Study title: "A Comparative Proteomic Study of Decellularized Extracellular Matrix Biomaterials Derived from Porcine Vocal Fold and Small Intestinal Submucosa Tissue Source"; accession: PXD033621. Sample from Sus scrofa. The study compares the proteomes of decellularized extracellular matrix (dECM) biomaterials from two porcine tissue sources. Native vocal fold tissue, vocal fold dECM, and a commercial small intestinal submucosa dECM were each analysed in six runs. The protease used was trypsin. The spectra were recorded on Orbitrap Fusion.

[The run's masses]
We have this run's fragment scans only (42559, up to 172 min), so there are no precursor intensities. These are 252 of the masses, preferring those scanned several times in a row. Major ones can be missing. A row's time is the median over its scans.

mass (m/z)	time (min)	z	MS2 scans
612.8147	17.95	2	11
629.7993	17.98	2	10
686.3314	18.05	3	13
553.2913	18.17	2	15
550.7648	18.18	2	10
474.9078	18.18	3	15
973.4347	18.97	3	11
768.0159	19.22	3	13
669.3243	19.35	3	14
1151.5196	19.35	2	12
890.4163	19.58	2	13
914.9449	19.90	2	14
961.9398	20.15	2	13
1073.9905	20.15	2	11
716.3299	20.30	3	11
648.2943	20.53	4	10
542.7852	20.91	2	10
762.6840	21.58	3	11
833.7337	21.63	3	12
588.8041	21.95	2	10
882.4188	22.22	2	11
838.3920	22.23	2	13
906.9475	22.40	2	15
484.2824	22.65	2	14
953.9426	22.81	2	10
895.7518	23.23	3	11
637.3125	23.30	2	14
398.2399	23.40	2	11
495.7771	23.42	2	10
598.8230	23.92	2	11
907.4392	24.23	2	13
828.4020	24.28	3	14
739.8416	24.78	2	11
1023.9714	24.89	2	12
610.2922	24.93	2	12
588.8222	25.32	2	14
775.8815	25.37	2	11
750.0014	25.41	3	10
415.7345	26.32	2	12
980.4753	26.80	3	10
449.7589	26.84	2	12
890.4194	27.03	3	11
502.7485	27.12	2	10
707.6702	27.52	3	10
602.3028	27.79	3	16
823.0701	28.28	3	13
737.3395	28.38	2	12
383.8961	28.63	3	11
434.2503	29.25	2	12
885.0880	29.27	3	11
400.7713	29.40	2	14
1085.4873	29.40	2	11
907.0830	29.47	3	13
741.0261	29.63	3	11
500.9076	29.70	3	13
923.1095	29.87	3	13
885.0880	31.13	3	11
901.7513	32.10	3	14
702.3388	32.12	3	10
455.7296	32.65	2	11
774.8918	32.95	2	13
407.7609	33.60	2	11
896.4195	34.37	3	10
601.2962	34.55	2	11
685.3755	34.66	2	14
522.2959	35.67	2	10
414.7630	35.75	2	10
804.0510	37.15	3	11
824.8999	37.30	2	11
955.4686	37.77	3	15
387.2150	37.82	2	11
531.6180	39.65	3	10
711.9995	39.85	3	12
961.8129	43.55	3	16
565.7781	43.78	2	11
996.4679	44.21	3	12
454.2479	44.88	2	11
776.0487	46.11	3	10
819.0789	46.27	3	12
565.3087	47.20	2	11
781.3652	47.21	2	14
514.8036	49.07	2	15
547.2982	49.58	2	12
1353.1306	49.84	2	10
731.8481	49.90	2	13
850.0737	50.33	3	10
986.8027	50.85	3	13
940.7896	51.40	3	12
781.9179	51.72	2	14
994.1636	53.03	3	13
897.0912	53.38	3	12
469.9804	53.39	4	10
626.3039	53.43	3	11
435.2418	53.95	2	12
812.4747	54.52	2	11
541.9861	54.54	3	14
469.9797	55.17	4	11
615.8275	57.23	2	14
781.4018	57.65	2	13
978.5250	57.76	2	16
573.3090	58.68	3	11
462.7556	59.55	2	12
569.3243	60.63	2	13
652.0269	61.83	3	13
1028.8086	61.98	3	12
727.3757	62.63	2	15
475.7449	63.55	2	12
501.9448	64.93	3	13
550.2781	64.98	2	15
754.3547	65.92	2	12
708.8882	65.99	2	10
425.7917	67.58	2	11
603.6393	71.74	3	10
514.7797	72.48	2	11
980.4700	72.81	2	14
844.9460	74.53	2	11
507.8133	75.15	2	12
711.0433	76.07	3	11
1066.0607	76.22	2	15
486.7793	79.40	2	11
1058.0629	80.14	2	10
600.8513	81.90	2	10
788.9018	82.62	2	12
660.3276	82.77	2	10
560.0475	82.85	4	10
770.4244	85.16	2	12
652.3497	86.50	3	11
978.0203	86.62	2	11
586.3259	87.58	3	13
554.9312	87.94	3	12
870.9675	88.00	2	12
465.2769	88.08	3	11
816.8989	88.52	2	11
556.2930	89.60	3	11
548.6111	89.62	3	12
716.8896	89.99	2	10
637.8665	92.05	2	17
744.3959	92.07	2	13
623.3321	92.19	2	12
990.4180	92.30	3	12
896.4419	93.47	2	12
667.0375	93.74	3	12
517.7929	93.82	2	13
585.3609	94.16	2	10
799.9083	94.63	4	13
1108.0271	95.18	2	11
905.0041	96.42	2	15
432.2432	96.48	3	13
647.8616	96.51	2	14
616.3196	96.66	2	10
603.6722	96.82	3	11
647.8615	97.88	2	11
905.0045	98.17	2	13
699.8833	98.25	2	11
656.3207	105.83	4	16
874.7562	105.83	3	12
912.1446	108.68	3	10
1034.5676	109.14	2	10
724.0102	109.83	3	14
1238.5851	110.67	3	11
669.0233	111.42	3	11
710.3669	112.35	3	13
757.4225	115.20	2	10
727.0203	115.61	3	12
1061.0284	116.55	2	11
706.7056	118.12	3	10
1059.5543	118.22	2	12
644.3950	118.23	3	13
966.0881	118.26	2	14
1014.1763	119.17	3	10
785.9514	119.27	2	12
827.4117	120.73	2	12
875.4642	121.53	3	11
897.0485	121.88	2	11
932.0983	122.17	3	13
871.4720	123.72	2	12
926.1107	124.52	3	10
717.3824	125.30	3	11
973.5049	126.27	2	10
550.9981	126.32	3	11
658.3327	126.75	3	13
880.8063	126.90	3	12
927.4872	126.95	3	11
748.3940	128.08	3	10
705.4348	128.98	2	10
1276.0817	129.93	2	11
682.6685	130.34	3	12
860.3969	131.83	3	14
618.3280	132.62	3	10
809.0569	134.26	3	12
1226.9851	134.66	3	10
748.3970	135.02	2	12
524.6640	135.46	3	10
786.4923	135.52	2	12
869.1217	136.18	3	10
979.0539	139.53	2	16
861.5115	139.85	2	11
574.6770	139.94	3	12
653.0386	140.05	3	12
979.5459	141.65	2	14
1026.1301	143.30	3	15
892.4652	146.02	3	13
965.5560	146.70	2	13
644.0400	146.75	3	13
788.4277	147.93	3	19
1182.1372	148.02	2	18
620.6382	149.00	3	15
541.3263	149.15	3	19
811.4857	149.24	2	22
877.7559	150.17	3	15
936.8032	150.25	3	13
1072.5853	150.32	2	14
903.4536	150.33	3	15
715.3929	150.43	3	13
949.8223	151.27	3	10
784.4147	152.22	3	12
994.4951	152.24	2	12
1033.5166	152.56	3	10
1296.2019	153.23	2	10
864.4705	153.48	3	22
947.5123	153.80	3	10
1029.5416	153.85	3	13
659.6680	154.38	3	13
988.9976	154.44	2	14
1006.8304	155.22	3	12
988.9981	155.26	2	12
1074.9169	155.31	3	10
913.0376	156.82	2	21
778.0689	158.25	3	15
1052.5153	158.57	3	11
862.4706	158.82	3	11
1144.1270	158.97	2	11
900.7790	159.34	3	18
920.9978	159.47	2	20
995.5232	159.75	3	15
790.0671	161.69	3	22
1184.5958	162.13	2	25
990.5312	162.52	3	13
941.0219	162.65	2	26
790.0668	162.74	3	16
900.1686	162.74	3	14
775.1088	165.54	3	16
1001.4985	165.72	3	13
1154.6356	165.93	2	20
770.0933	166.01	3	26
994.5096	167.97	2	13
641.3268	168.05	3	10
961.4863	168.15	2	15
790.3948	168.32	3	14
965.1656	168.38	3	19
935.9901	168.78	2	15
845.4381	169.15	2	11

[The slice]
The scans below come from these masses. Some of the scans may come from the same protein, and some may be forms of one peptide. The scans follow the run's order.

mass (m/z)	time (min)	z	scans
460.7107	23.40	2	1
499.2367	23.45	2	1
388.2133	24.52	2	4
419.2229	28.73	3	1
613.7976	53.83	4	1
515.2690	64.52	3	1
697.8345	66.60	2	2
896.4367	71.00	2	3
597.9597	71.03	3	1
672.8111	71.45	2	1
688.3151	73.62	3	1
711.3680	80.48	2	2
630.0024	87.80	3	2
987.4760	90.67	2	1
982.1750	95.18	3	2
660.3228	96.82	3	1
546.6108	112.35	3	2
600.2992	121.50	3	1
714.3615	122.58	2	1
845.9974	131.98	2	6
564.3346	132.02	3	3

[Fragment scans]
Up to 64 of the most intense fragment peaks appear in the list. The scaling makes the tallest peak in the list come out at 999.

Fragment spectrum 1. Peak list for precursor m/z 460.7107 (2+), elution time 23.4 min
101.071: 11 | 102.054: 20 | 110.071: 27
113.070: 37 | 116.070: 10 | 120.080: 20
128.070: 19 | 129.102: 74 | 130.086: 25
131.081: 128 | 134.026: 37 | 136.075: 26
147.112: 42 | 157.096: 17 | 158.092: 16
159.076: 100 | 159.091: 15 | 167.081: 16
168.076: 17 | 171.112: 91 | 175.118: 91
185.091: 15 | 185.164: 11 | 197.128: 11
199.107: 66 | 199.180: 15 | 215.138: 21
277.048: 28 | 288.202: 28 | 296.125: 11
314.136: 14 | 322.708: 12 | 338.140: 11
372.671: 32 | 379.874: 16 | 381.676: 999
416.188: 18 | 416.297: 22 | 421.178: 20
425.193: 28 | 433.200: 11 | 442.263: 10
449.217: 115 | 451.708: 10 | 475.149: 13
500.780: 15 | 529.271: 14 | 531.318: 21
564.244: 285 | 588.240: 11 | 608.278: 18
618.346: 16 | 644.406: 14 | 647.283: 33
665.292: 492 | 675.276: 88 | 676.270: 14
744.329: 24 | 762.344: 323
Matched peaks: 131.081 (a2); 157.096 (internal SP-CO); 158.092 (y1-NH3); 159.076 (b2); 167.081 (internal SP-H2O); 171.112 (internal PT-CO); 175.118 (y1); 185.091 (internal SP); 199.107 (internal PT); 277.048 (internal DC[Carboxymethyl]); 288.202 (y2); 296.125 (internal PTD-H2O); 314.136 (internal PTD); 372.671 (y6-H2O 2+); 381.676 (y6 2+); 416.188 (y7-H2O 2+); 425.193 (y7 2+); 449.217 (y3); 451.708 (parent-H2O 2+); 475.149 (internal PTDC[Carboxymethyl]); 564.244 (y4); 647.283 (y5-H2O); 665.292 (y5); 744.329 (y6-H2O); 762.344 (y6)
Putative peptide: ASPTDC[Carboxymethyl]IR 99%
Source protein: Lactotransferrin (LTF, P14632)

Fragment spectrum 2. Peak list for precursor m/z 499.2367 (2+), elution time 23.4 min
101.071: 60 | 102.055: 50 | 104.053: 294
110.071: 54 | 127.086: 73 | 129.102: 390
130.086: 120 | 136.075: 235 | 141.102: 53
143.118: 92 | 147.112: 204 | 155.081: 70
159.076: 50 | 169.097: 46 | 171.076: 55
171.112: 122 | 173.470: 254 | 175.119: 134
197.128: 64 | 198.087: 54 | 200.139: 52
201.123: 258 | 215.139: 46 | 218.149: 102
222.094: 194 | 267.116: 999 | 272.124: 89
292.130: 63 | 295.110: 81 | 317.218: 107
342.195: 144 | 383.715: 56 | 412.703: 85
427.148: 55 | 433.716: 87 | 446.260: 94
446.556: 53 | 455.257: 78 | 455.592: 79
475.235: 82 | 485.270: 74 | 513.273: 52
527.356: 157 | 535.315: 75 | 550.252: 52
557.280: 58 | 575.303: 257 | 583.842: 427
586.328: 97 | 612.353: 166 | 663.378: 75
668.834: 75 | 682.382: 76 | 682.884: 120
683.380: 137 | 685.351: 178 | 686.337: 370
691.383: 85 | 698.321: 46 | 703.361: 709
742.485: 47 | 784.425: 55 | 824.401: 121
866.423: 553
Matched peaks: 101.071 (imm(Q)); 102.055 (imm(E)); 104.053 (imm(M)); 129.102 (y1-H2O); 130.086 (y1-NH3); 136.075 (imm(Y)); 143.118 (internal GL-CO); 147.112 (y1); 171.112 (internal GL); 267.116 (a2); 292.130 (internal YQ); 295.110 (b2); 317.218 (y3); 433.716 (y7 2+); 446.260 (y4); 575.303 (y5); 685.351 (y6-H2O); 686.337 (y6-NH3); 703.361 (y6); 866.423 (y7)
Putative peptide: MYQEEGLK 99%
Source protein: Solute carrier family 25 member 3 (SLC25A3, A0A287BGP7)

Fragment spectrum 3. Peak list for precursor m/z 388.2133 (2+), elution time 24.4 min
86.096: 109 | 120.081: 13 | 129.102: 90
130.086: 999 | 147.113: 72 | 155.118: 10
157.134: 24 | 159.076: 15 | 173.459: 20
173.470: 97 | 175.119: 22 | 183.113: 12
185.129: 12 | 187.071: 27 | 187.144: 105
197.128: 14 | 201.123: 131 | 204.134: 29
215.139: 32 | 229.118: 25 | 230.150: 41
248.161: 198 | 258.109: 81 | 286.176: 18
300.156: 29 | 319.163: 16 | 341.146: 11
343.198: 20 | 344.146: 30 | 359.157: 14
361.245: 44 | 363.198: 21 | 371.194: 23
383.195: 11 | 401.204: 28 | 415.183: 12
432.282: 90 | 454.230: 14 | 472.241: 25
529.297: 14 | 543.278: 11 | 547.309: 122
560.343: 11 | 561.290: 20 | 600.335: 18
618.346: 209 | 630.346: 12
Matched peaks: 86.096 (imm(L/I)); 129.102 (y1-H2O); 130.086 (y1-NH3); 147.113 (y1); 157.134 (internal AI-CO); 159.076 (internal DA-CO); 185.129 (internal AI); 187.071 (internal DA); 187.144 (internal IT-CO); 197.128 (internal IT-H2O); 201.123 (a2); 215.139 (internal IT); 229.118 (b2); 230.150 (y2-H2O); 248.161 (y2); 286.176 (internal AIT); 300.156 (internal LDA); 344.146 (b3); 361.245 (y3); 401.204 (internal DAIT); 415.183 (b4); 432.282 (y4); 529.297 (y5-H2O); 547.309 (y5)
Putative peptide: DLDAITK 95%
Source protein: Phosphoacetylglucosamine mutase (PGM3, F1RQM2)

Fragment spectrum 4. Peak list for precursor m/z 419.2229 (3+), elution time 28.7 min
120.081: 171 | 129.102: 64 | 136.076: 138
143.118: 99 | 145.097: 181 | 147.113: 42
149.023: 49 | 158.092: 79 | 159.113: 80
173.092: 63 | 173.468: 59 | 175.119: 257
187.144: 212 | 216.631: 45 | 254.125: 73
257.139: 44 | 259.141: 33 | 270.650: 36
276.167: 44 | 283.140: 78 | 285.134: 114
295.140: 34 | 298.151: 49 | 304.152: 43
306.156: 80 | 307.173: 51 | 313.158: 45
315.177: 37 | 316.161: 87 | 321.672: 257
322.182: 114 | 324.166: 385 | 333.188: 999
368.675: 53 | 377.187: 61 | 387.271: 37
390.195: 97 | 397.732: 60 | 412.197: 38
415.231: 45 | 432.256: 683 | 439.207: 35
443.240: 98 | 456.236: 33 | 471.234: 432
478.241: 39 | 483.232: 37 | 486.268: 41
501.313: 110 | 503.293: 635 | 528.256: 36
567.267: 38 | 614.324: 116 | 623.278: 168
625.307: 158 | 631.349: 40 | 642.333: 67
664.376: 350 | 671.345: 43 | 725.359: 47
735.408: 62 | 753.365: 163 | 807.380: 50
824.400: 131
Matched peaks: 120.081 (imm(F)); 158.092 (y1-NH3); 159.113 (a2); 175.119 (y1); 216.631 (y4 2+); 257.139 (internal HF-CO); 259.141 (y2-NH3); 276.167 (y2); 283.140 (internal PGQ); 285.134 (internal HF); 304.152 (b6-H2O 2+); 306.156 (b3-H2O); 307.173 (y6-H2O 2+); 313.158 (b6 2+); 315.177 (y3-H2O); 316.161 (y3-NH3); 324.166 (b3); 333.188 (y3); 368.675 (b7-NH3 2+); 377.187 (b7 2+); 415.231 (y4-NH3); 432.256 (y4); 439.207 (internal HFPG); 443.240 (a4); 471.234 (b4); 486.268 (y5-NH3); 503.293 (y5); 614.324 (y6-NH3); 625.307 (b6); 631.349 (y6); 671.345 (y7-NH3); 753.365 (b7); 807.380 (b8-NH3); 824.400 (b8)
Putative peptide: SVHFPGQAVGTR 99%
Source protein: Glutamine--fructose-6-phosphate aminotransferase [isomerizing] 1 (GFPT1, A0A8D0SAU1)

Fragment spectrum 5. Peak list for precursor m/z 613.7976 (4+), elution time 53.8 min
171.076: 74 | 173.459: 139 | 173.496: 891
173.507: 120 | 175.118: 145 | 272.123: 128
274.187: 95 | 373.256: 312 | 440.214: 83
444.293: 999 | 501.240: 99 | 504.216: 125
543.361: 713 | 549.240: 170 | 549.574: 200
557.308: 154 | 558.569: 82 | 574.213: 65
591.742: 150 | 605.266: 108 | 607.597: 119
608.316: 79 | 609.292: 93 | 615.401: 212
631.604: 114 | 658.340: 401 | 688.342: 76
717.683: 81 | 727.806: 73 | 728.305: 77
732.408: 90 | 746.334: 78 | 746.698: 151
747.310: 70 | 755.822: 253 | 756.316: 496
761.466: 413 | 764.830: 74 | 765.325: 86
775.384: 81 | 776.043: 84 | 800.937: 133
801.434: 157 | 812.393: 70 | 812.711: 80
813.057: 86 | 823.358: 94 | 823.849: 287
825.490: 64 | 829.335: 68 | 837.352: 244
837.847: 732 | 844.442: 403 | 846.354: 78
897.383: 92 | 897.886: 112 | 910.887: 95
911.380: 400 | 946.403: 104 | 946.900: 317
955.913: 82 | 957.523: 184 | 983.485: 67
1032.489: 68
Matched peaks: 175.118 (y1); 274.187 (y2); 373.256 (y3); 444.293 (y4); 543.361 (y5); 574.213 (b6-H2O); 609.292 (parent-H2O 4+); 688.342 (y18 3+); 727.806 (b13-NH3 2+); 728.305 (b13-NH3 2+ 13C); 732.408 (y13 2+); 755.822 (b14-H2O 2+); 756.316 (b14-NH3 2+); 761.466 (y7); 764.830 (b14 2+); 765.325 (b14 2+ 13C); 800.937 (y14 2+); 801.434 (y14 2+ 13C); 837.352 (b15-H2O 2+); 837.847 (b15-NH3 2+); 846.354 (b15 2+); 910.887 (b16-H2O 2+); 911.380 (b16-NH3 2+); 946.403 (b17-H2O 2+); 946.900 (b17-NH3 2+)
Putative peptide: QSSSSDC[Carboxymethyl]VHRPTQGYFAVAVVR 99%
Source protein: Lactotransferrin (LTF, P14632)

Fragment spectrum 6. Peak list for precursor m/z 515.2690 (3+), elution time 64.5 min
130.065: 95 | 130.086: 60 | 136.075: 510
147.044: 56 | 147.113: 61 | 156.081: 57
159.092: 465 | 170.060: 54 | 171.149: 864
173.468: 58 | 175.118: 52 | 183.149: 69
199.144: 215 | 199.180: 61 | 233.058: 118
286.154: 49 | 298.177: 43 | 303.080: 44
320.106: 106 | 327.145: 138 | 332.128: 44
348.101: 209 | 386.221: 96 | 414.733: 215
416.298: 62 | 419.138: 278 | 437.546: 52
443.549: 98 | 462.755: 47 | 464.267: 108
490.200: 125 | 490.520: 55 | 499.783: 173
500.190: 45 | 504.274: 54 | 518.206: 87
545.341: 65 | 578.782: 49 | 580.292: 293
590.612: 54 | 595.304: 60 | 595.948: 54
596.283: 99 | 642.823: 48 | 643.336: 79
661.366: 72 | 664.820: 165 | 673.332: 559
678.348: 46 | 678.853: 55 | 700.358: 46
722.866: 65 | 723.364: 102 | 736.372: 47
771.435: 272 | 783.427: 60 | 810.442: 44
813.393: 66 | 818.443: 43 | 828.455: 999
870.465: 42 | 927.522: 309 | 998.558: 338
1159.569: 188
Matched peaks: 130.086 (y1-NH3); 147.113 (y1); 159.092 (imm(W)); 171.149 (a2); 199.144 (b2); 233.058 (internal C[Carboxymethyl]A); 286.154 (internal VW); 320.106 (internal WC[Carboxymethyl]-CO); 332.128 (internal C[Carboxymethyl]AV); 348.101 (internal WC[Carboxymethyl]); 386.221 (y6 2+); 414.733 (y7 2+); 416.298 (y3); 419.138 (internal WC[Carboxymethyl]A); 464.267 (y8 2+); 499.783 (y9 2+); 518.206 (internal VWC[Carboxymethyl]A); 545.341 (y4); 580.292 (y10 2+); 664.820 (y11-NH3 2+); 673.332 (y11 2+); 722.866 (y12 2+); 723.364 (y12 2+ 13C); 771.435 (y6); 810.442 (y7-H2O); 828.455 (y7); 927.522 (y8); 998.558 (y9); 1159.569 (y10)
Putative peptide: VVWC[Carboxymethyl]AVGPEELRK 99%
Source protein: Lactotransferrin (LTF, P14632)

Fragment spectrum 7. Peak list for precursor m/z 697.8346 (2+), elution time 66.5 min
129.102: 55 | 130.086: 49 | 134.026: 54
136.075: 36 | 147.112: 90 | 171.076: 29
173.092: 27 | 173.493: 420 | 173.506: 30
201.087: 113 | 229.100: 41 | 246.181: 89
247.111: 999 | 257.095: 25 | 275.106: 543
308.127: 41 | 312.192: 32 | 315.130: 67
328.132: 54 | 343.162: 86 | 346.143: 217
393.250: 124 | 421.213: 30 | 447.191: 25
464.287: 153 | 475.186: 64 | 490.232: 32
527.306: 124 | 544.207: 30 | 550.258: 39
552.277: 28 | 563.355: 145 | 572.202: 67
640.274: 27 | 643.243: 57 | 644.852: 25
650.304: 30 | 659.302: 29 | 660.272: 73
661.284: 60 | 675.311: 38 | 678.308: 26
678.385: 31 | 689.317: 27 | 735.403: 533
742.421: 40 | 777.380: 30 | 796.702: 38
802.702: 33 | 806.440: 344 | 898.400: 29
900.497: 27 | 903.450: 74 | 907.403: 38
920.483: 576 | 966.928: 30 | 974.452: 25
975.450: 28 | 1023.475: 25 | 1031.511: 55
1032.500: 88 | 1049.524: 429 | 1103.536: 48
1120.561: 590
Matched peaks: 129.102 (y1-H2O); 130.086 (y1-NH3); 134.026 (a1); 147.112 (y1); 173.092 (internal AE-CO); 201.087 (internal AE); 246.181 (y2); 247.111 (a2); 257.095 (b2-H2O); 275.106 (b2); 315.130 (internal AEN); 328.132 (b3-H2O); 343.162 (internal AGDV); 346.143 (b3); 393.250 (y3); 447.191 (a4); 464.287 (y4); 475.186 (b4); 552.277 (y11-NH3 2+); 563.355 (y5); 572.202 (b5-NH3); 643.243 (b6-NH3); 660.272 (b6); 678.385 (y6); 689.317 (parent-NH3 2+); 735.403 (y7); 806.440 (y8); 903.450 (y9-NH3); 920.483 (y9); 1031.511 (y10-H2O); 1032.500 (y10-NH3); 1049.524 (y10); 1103.536 (y11-NH3); 1120.561 (y11)
Putative peptide: C[Carboxymethyl]LAENAGDVAFVK 99%
Source protein: Lactotransferrin (LTF, P14632)

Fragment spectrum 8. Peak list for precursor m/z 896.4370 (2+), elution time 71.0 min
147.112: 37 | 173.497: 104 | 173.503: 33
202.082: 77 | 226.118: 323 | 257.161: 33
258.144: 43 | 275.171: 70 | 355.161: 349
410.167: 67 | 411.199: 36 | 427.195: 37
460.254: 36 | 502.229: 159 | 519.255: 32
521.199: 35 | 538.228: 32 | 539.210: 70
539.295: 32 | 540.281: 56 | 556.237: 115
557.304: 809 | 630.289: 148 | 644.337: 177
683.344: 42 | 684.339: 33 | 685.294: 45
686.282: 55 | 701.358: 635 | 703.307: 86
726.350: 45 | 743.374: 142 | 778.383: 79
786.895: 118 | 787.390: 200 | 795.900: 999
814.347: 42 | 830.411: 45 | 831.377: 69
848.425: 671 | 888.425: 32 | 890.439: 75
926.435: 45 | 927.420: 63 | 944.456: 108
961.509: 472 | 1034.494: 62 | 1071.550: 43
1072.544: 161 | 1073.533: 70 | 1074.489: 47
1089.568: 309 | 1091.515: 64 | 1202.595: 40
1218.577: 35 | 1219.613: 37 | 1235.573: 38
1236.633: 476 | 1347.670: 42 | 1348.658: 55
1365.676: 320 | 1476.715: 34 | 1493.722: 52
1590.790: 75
Matched peaks: 147.112 (y1); 202.082 (b2); 226.118 (internal PQ); 257.161 (y2-H2O); 258.144 (y2-NH3); 275.171 (y2); 355.161 (internal PQE); 410.167 (b4-NH3); 411.199 (internal PGQQ); 427.195 (b4); 460.254 (y4); 502.229 (internal PQEF); 538.228 (b5-H2O); 539.210 (b5-NH3); 540.281 (y5-NH3); 556.237 (b5); 557.304 (y5); 630.289 (internal PQEFQ); 644.337 (y6); 683.344 (y12 2+); 684.339 (y7-NH3); 685.294 (b6-H2O); 686.282 (b6-NH3); 701.358 (y7); 703.307 (b6); 743.374 (internal PQEFQL); 786.895 (y14-H2O 2+); 787.390 (y14-NH3 2+); 795.900 (y14 2+); 814.347 (b7-NH3); 830.411 (y8-H2O); 848.425 (y8); 926.435 (b8-H2O); 927.420 (b8-NH3); 944.456 (b8); 961.509 (y9); 1071.550 (y10-H2O); 1072.544 (y10-NH3); 1074.489 (b9-NH3); 1089.568 (y10); 1091.515 (b9); 1219.613 (y11-NH3); 1235.573 (b11); 1236.633 (y11); 1347.670 (y12-H2O); 1348.658 (y12-NH3); 1365.676 (y12); 1476.715 (y13-NH3); 1493.722 (y13); 1590.790 (y14)
Putative peptide: SNPQEFQLFGSPGQQK 99%
Source protein: Lactotransferrin (LTF, P14632)

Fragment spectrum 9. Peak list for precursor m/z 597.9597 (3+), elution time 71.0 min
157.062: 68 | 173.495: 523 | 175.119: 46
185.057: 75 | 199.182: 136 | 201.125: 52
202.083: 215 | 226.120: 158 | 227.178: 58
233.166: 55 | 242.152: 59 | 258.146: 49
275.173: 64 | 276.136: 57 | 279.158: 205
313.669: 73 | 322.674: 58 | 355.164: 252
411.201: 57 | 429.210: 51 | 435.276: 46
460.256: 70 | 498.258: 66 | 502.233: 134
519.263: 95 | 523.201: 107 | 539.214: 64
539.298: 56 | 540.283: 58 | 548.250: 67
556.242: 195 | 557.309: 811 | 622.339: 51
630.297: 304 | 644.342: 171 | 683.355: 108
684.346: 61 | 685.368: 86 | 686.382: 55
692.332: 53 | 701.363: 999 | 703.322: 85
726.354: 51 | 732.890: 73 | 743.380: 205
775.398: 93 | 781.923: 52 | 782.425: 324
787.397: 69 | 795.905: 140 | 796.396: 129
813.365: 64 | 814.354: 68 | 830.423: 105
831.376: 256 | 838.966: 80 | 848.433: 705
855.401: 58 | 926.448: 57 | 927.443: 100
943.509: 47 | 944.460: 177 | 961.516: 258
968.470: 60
The same neutral mass as scan 8, at another charge and at about the same time. The peaks in common include scan 8's y4, y5, y6, y7, y8, y9, y12 2+ and y14 2+.
Matched peaks: 185.057 (b2-NH3); 202.083 (b2); 226.120 (internal PQ); 242.152 (internal QL); 258.146 (y2-NH3); 275.173 (y2); 276.136 (internal FQ); 279.158 (y5 2+); 313.669 (y6-H2O 2+); 322.674 (y6 2+); 355.164 (internal PQE); 411.201 (internal PGQQ); 460.256 (y4); 502.233 (internal PQEF); 539.214 (b5-NH3); 540.283 (y5-NH3); 556.242 (b5); 557.309 (y5); 630.297 (internal PQEFQ); 644.342 (y6); 683.355 (y12 2+); 701.363 (y7); 743.380 (internal PQEFQL); 787.397 (y14-NH3 2+); 795.905 (y14 2+); 813.365 (b7-H2O); 830.423 (y8-H2O); 831.376 (b7); 848.433 (y8); 926.448 (b8-H2O); 943.509 (y9-H2O); 944.460 (b8); 961.516 (y9)
Putative peptide: SNPQEFQLFGSPGQQK 99%
Source protein: Lactotransferrin (LTF, P14632)

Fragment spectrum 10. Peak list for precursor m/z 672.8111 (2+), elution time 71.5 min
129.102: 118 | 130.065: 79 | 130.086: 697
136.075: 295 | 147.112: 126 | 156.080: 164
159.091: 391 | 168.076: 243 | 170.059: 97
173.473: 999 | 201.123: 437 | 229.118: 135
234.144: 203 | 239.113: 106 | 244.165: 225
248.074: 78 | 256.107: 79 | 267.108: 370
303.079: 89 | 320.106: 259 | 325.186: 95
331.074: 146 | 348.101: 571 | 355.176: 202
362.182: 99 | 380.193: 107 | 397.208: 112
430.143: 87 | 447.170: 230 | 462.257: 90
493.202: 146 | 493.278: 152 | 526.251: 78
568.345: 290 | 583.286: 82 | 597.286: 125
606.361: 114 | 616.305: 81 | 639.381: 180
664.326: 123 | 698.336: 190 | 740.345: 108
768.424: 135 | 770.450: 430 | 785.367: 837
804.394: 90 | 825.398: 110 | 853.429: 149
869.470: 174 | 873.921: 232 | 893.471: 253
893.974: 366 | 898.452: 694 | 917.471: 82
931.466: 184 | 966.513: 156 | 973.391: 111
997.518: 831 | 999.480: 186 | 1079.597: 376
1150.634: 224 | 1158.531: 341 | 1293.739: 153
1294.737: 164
Matched peaks: 129.102 (y1-H2O); 130.086 (y1-NH3); 136.075 (imm(Y)); 147.112 (y1); 159.091 (imm(W)); 201.123 (internal IS); 234.144 (y2); 320.106 (a2); 348.101 (b2); 397.208 (y3); 447.170 (b3); 526.251 (y4); 597.286 (y5); 698.336 (y6); 785.367 (y7); 898.452 (y8); 997.518 (y9); 1158.531 (y10)
Putative peptide: WC[Carboxymethyl]VISTAEYSK 99%
Source protein: Lactotransferrin (LTF, P14632)

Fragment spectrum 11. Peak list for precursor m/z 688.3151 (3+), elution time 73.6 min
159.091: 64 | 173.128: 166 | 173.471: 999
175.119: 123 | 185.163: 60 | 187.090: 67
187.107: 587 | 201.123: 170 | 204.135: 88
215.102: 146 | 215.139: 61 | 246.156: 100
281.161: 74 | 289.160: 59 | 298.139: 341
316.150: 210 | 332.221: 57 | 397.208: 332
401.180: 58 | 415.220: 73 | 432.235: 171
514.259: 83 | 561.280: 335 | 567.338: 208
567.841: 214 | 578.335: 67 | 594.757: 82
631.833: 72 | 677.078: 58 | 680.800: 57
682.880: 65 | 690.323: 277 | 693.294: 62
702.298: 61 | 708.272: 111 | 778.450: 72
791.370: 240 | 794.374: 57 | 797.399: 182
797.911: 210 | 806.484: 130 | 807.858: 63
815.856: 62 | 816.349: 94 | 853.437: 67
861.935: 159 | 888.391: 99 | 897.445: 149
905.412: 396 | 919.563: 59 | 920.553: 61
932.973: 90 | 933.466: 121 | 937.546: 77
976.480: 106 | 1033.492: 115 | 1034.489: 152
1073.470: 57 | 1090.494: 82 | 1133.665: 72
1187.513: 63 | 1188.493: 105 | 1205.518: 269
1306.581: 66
Matched peaks: 159.091 (imm(W)); 173.128 (internal VT-CO); 175.119 (y1); 187.107 (a2); 201.123 (internal VT); 215.102 (b2); 246.156 (y2); 298.139 (b3-H2O); 316.150 (b3); 397.208 (b4-H2O); 401.180 (internal GQNT); 415.220 (b4); 432.235 (y3); 561.280 (y4); 594.757 (y10-NH3 2+); 690.323 (y5); 702.298 (y12-NH3 2+); 791.370 (y6); 815.856 (y14-H2O 2+); 816.349 (y14-NH3 2+); 888.391 (y7-NH3); 905.412 (y7); 1073.470 (y9-NH3); 1090.494 (y9); 1187.513 (y10-H2O); 1188.493 (y10-NH3); 1205.518 (y10); 1306.581 (y11)
Putative peptide: DVTVLDNTN[Deamidated]GQNTEEWAR 98%
Source protein: Lactotransferrin (LTF, P14632)

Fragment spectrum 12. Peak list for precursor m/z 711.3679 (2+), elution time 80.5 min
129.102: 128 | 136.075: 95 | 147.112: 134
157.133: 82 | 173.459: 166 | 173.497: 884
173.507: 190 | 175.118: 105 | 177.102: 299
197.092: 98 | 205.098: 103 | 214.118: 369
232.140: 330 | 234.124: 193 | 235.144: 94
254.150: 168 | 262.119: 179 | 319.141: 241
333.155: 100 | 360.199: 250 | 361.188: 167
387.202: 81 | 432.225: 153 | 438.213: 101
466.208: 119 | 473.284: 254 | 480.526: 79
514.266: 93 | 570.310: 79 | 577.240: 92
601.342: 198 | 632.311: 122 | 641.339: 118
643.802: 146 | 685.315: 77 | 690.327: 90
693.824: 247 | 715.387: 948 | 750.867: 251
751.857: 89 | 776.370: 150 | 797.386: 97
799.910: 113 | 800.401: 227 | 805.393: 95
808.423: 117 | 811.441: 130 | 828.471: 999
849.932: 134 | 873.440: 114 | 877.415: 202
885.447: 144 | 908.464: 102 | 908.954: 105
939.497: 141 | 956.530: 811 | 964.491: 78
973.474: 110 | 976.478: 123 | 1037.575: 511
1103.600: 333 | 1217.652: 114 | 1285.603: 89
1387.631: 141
Matched peaks: 175.118 (y1); 177.102 (a2); 205.098 (b2); 232.140 (y2); 234.124 (internal FN-CO); 262.119 (internal FN); 319.141 (b3); 360.199 (y3); 438.213 (a4); 466.208 (b4); 473.284 (y4); 577.240 (b5-NH3); 601.342 (y5); 690.327 (b6-NH3); 715.387 (y6); 811.441 (y7-NH3); 828.471 (y7); 939.497 (y8-NH3); 956.530 (y8); 1103.600 (y9); 1217.652 (y10)
Putative peptide: GFNFQLNQLQGR 99%
Source protein: Lactotransferrin (LTF, P14632)

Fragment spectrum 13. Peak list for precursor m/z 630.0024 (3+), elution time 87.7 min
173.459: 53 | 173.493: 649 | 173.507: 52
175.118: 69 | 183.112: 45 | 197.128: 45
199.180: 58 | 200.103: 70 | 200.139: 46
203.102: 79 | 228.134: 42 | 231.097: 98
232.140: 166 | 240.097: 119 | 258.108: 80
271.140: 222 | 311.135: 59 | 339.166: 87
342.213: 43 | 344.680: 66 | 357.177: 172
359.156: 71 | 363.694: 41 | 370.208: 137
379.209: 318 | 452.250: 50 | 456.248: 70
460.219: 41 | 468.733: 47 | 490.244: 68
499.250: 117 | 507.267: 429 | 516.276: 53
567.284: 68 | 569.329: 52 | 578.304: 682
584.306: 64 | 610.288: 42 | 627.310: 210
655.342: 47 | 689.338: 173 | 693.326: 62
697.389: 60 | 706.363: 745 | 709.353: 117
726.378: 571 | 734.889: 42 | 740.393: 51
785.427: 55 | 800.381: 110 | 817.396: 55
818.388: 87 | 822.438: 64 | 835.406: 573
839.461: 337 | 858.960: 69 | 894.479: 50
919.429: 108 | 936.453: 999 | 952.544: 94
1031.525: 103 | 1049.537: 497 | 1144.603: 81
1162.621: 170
Matched peaks: 175.118 (y1); 200.103 (internal AQ); 200.139 (internal QV-CO); 203.102 (internal TE-CO); 228.134 (internal QV); 231.097 (internal TE); 232.140 (y2); 240.097 (internal EQ-H2O); 258.108 (internal EQ); 271.140 (b3); 339.166 (internal QVE-H2O); 342.213 (a4); 357.177 (internal QVE); 359.156 (internal TEQ); 370.208 (b4); 379.209 (y3); 456.248 (internal VEQV); 460.219 (y8-NH3 2+); 468.733 (y8 2+); 490.244 (y4-NH3); 499.250 (b5); 507.267 (y4); 578.304 (y5); 610.288 (b6-NH3); 627.310 (b6); 689.338 (y6-NH3); 706.363 (y6); 709.353 (b7-NH3); 726.378 (b7); 817.396 (y7-H2O); 822.438 (b8-NH3); 835.406 (y7); 839.461 (b8); 919.429 (y8-NH3); 936.453 (y8); 952.544 (b9); 1031.525 (y9-H2O); 1049.537 (y9); 1144.603 (y10-H2O); 1162.621 (y10)
Putative peptide: AAQVEQVLLTEQAQFGR 99%
Source protein: Lactotransferrin (LTF, P14632)

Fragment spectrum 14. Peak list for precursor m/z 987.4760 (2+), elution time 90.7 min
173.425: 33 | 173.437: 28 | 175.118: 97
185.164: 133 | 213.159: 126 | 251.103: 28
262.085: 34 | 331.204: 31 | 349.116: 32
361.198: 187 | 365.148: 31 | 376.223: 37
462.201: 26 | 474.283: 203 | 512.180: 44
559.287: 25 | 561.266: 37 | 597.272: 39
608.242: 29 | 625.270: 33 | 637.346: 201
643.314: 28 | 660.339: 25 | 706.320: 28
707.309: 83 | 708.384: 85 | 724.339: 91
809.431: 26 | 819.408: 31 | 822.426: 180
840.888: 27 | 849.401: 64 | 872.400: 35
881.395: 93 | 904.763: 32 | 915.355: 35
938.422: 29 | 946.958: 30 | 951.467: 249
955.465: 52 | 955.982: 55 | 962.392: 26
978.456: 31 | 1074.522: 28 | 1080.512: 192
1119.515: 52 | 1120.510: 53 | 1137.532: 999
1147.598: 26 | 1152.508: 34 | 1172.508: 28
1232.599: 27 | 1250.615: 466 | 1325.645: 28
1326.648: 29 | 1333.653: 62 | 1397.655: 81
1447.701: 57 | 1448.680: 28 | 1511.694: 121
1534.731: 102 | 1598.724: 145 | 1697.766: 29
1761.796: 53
Matched peaks: 175.118 (y1); 185.164 (a2); 213.159 (b2); 251.103 (internal YS); 262.085 (internal NM[Oxidation]); 349.116 (internal SNM[Oxidation]); 361.198 (y2); 365.148 (internal YSN); 376.223 (b3); 462.201 (internal SNM[Oxidation]L); 474.283 (y3); 512.180 (internal YSNM[Oxidation]); 559.287 (b5-H2O); 637.346 (y4); 660.339 (b6-CH4SO); 706.320 (b6-H2O); 707.309 (b6-NH3); 708.384 (y5); 724.339 (b6); 819.408 (b7-H2O); 822.426 (y6); 849.401 (y14-CH4SO 2+); 872.400 (y14-H2O 2+); 881.395 (y14 2+); 951.467 (y7); 1080.512 (y8); 1119.515 (y9-H2O); 1120.510 (y9-NH3); 1137.532 (y9); 1232.599 (y10-H2O); 1250.615 (y10); 1333.653 (y11-CH4SO); 1397.655 (y11); 1447.701 (y12-CH4SO); 1511.694 (y12); 1534.731 (y13-CH4SO); 1598.724 (y13); 1761.796 (y14)
Putative peptide: VLYSNM[Oxidation]LGEENAYLWR 99%
Source protein: Solute carrier family 25 member 3 (SLC25A3, A0A287BGP7)

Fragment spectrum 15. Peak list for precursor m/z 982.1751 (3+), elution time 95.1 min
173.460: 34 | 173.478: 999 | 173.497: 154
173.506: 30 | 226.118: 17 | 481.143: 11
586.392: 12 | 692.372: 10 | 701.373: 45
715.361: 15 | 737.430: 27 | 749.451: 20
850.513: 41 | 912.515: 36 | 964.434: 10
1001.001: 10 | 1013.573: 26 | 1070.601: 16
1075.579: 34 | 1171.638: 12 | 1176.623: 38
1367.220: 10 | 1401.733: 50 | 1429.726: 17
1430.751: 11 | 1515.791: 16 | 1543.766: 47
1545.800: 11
Matched peaks: 586.392 (y6); 692.372 (y12-H2O 2+); 701.373 (y12 2+); 715.361 (b13 2+); 737.430 (b7); 749.451 (y7); 850.513 (b8); 912.515 (y8); 1013.573 (b9); 1070.601 (b10); 1075.579 (y9); 1171.638 (b11); 1176.623 (y10); 1401.733 (y12); 1429.726 (b13); 1515.791 (y13); 1543.766 (b14)
Putative peptide: LRPVAAEIYGTEENPQTYYYAVAVVK 90%
Source protein: Lactotransferrin (LTF, P14632)

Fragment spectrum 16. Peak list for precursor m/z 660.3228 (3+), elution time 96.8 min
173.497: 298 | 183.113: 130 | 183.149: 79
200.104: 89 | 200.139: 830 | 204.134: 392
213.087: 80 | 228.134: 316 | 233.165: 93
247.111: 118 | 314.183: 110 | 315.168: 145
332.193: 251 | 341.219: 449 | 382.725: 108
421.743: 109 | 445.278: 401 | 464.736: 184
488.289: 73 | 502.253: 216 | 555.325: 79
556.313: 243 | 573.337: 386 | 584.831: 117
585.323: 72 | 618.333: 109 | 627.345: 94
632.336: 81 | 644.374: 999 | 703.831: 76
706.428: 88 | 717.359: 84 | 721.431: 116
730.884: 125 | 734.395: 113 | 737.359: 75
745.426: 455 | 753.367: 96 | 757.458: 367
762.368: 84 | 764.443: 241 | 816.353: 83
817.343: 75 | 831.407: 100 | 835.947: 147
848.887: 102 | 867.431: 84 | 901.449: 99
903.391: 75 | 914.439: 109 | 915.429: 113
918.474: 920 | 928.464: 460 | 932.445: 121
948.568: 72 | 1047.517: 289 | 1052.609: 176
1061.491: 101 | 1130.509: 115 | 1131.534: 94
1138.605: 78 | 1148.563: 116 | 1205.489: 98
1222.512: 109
Matched peaks: 200.104 (internal AQ); 200.139 (a2); 204.134 (y2); 228.134 (b2); 314.183 (y3-H2O); 315.168 (y3-NH3); 332.193 (y3); 341.219 (b3); 445.278 (y4); 488.289 (b4); 556.313 (y5-NH3); 573.337 (y5); 627.345 (y6-NH3); 644.374 (y6); 717.359 (b6); 757.458 (y7); 831.407 (b7); 901.449 (y8-NH3); 914.439 (b8-H2O); 915.429 (b8-NH3); 918.474 (y8); 932.445 (b8); 1047.517 (y9); 1061.491 (b9); 1131.534 (y10-NH3); 1148.563 (y10); 1205.489 (b10-NH3); 1222.512 (b10)
Putative peptide: NLLFNDNTEC[Carboxymethyl]LAQLQGK 99%
Source protein: a variant or close relative of Lactotransferrin (LTF, P14632)

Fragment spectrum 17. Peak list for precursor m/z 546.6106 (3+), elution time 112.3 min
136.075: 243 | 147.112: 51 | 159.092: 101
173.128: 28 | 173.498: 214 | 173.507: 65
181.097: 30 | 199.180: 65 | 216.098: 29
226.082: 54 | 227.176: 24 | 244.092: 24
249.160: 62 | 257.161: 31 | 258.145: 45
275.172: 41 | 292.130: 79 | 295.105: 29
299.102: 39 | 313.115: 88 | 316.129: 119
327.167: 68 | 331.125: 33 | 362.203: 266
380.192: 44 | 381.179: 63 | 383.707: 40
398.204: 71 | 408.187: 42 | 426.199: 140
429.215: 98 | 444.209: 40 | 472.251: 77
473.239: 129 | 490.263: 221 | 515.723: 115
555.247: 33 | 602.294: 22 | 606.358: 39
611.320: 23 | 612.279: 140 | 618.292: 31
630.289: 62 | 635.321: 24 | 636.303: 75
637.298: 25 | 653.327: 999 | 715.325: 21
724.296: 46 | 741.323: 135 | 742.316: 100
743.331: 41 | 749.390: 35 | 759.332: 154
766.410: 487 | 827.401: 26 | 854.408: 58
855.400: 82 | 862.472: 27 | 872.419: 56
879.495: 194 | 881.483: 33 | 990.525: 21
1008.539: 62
Matched peaks: 136.075 (imm(Y)); 147.112 (y1); 159.092 (imm(W)); 199.180 (internal LL-CO); 216.098 (a2); 226.082 (b2-H2O); 227.176 (internal LL); 244.092 (b2); 257.161 (y2-H2O); 258.145 (y2-NH3); 275.172 (y2); 292.130 (internal YQ); 313.115 (b3-H2O); 316.129 (internal WE); 327.167 (y5 2+); 331.125 (b3); 362.203 (y3); 383.707 (y6 2+); 426.199 (b4-H2O); 429.215 (internal IWE); 444.209 (b4); 472.251 (y4-H2O); 473.239 (y4-NH3); 490.263 (y4); 602.294 (a5); 612.279 (b5-H2O); 630.289 (b5); 635.321 (y5-H2O); 636.303 (y5-NH3); 653.327 (y5); 741.323 (b6-H2O); 749.390 (y6-NH3); 759.332 (b6); 766.410 (y6); 854.408 (b7-H2O); 862.472 (y7-NH3); 872.419 (b7); 879.495 (y7); 990.525 (y8-H2O); 1008.539 (y8)
Putative peptide: ENSIWELLYQSQK 99%
Source protein: Lactotransferrin (LTF, P14632)

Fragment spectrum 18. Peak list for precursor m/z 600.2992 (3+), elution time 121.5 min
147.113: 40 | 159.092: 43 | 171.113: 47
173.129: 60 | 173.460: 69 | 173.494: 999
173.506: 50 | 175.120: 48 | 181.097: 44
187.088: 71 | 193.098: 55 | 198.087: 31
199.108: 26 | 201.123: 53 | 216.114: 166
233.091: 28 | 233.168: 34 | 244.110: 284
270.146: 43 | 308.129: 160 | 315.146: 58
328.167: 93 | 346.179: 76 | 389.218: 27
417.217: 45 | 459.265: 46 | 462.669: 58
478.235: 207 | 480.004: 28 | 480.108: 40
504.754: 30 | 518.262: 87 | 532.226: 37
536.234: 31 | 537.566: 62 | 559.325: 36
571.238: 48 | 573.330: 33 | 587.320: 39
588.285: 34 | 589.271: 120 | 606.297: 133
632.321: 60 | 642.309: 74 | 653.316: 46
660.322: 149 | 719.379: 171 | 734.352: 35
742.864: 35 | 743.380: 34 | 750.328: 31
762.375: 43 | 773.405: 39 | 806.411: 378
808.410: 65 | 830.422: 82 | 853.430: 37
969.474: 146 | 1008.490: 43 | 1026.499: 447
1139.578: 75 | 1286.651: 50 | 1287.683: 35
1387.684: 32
Matched peaks: 147.113 (y1); 159.092 (imm(W)); 171.113 (internal IG); 173.129 (internal SL-CO); 181.097 (internal PT-H2O); 199.108 (internal PT); 201.123 (internal SL); 216.114 (a2); 244.110 (b2); 270.146 (internal APT); 308.129 (y2); 315.146 (b3); 328.167 (internal PTF-H2O); 346.179 (internal PTF); 417.217 (internal APTF); 459.265 (internal PTFI); 478.235 (y4); 504.754 (y9-H2O 2+); 589.271 (y5-NH3); 606.297 (y5); 632.321 (a6); 642.309 (b6-H2O); 660.322 (b6); 719.379 (y6); 773.405 (b7); 806.411 (y7); 830.422 (b8); 969.474 (y8); 1008.490 (y9-H2O); 1026.499 (y9); 1139.578 (y10); 1286.651 (y11); 1387.684 (y12)
Putative peptide: GWAPTFIGYSLQGLC[Carboxymethyl]K 99%
Source protein: Solute carrier family 25 member 3 (SLC25A3, A0A287BGP7)

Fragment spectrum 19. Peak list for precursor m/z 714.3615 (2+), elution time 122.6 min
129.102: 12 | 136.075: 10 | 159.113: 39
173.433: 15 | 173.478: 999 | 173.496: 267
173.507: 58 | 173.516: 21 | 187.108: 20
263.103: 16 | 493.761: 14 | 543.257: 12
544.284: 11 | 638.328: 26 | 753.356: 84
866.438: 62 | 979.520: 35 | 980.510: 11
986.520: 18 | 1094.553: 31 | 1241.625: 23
Matched peaks: 159.113 (a2); 187.108 (b2); 544.284 (b5-H2O); 638.328 (y5); 753.356 (y6); 866.438 (y7); 979.520 (y8); 1094.553 (y9); 1241.625 (y10)
Putative peptide: SVFDLIDTFQSR 99%
Source protein: Coiled-coil domain-containing protein 80 (LOC100156381, A0A8D0YNP0)

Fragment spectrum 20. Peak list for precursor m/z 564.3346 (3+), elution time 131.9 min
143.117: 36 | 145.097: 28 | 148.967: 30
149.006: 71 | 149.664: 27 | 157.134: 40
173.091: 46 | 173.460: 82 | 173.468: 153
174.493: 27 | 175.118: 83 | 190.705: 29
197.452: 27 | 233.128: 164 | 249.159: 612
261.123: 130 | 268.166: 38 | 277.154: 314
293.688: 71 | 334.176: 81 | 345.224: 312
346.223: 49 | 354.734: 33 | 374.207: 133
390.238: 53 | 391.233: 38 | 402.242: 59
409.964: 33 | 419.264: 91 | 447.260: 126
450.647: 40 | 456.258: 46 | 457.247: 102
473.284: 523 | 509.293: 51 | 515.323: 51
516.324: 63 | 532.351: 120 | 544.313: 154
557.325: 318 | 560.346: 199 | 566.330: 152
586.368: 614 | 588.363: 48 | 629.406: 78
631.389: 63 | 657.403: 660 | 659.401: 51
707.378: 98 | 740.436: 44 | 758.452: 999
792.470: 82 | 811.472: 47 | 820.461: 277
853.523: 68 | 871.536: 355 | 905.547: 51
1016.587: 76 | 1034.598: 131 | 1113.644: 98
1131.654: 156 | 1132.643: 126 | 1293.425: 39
Matched peaks: 145.097 (internal TA-CO); 173.091 (internal TA); 175.118 (y1); 233.128 (internal PY-CO); 249.159 (a2); 261.123 (internal PY); 268.166 (internal GLP); 277.154 (b2); 293.688 (y5 2+); 334.176 (internal YLG); 345.224 (y3); 374.207 (internal LPY); 390.238 (b3); 419.264 (a4); 447.260 (b4); 456.258 (y4-NH3); 473.284 (y4); 509.293 (y9-NH3 2+); 532.351 (a5); 557.325 (y10-H2O 2+); 560.346 (b5); 566.330 (y10 2+); 586.368 (y5); 629.406 (a6); 657.403 (b6); 740.436 (y7-H2O); 758.452 (y7); 792.470 (a7); 820.461 (b7); 853.523 (y8-H2O); 871.536 (y8); 1016.587 (b9-H2O); 1034.598 (b9); 1113.644 (y10-H2O); 1131.654 (y10)
Putative peptide: LYLGLPYLTAIQGLR 99%
Source protein: Lactotransferrin (LTF, P14632)

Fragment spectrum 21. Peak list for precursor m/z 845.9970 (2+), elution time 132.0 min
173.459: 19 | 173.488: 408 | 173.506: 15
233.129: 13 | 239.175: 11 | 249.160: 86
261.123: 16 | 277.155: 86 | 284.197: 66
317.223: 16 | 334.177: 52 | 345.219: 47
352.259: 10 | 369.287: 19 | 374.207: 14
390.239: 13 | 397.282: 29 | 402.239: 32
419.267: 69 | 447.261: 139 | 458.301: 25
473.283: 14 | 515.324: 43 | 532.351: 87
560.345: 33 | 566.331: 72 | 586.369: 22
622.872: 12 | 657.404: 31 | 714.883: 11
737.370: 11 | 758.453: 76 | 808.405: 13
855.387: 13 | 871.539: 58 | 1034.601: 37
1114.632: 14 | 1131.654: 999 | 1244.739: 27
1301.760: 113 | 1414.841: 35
The same neutral mass as scan 20, at another charge and at about the same time. Recurring here: that scan's b6, b9, y4, y5, y7, y8, y10 and y10 2+.
Matched peaks: 233.129 (internal PY-CO); 249.160 (a2); 261.123 (internal PY); 277.155 (b2); 284.197 (internal LGL); 334.177 (internal YLG); 374.207 (internal LPY); 390.239 (b3); 419.267 (a4); 447.261 (b4); 473.283 (y4); 532.351 (a5); 560.345 (b5); 566.331 (y10 2+); 586.369 (y5); 622.872 (y11 2+); 657.404 (b6); 758.453 (y7); 871.539 (y8); 1034.601 (b9); 1114.632 (y10-NH3); 1131.654 (y10); 1244.739 (y11); 1301.760 (y12); 1414.841 (y13)
Putative peptide: LYLGLPYLTAIQGLR 99%
Source protein: Lactotransferrin (LTF, P14632)

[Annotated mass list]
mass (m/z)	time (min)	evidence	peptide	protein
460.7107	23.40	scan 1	ASPTDC[Carboxymethyl]IR	LTF
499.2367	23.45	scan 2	MYQEEGLK	SLC25A3
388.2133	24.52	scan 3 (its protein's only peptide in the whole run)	DLDAITK	PGM3 (rests on one peptide)
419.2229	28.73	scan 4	SVHFPGQAVGTR	GFPT1
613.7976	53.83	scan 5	QSSSSDC[Carboxymethyl]VHRPTQGYFAVAVVR	LTF
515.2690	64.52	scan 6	VVWC[Carboxymethyl]AVGPEELRK	LTF
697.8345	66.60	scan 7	C[Carboxymethyl]LAENAGDVAFVK	LTF
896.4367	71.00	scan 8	SNPQEFQLFGSPGQQK	LTF
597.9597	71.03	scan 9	SNPQEFQLFGSPGQQK	LTF
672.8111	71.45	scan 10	WC[Carboxymethyl]VISTAEYSK	LTF
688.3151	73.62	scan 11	DVTVLDNTN[Deamidated]GQNTEEWAR	LTF
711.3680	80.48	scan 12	GFNFQLNQLQGR	LTF
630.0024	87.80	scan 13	AAQVEQVLLTEQAQFGR	LTF
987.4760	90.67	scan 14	VLYSNM[Oxidation]LGEENAYLWR	SLC25A3
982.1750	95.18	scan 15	LRPVAAEIYGTEENPQTYYYAVAVVK	LTF
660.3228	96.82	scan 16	NLLFNDNTEC[Carboxymethyl]LAQLQGK	a variant or close relative of LTF
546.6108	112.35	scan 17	ENSIWELLYQSQK	LTF
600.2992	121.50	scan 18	GWAPTFIGYSLQGLC[Carboxymethyl]K	SLC25A3
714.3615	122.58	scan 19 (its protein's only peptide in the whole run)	SVFDLIDTFQSR	Coiled-coil domain-containing protein 80 (A0A8D0YNP0) (rests on one peptide)
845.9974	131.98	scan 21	LYLGLPYLTAIQGLR	LTF
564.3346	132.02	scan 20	LYLGLPYLTAIQGLR	LTF

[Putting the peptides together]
- Scans 1, 5, 6, 7, 8, 9, 10, 11, 12, 13, 15, 16, 17, 20 and 21: 13 peptides of Lactotransferrin (LTF, P14632) or of its close relatives.
- Scans 2, 14 and 18: 3 peptides of Solute carrier family 25 member 3 (SLC25A3, A0A287BGP7). These scans cover residues 167-182, 191-206 and 252-259 of its 413 residues.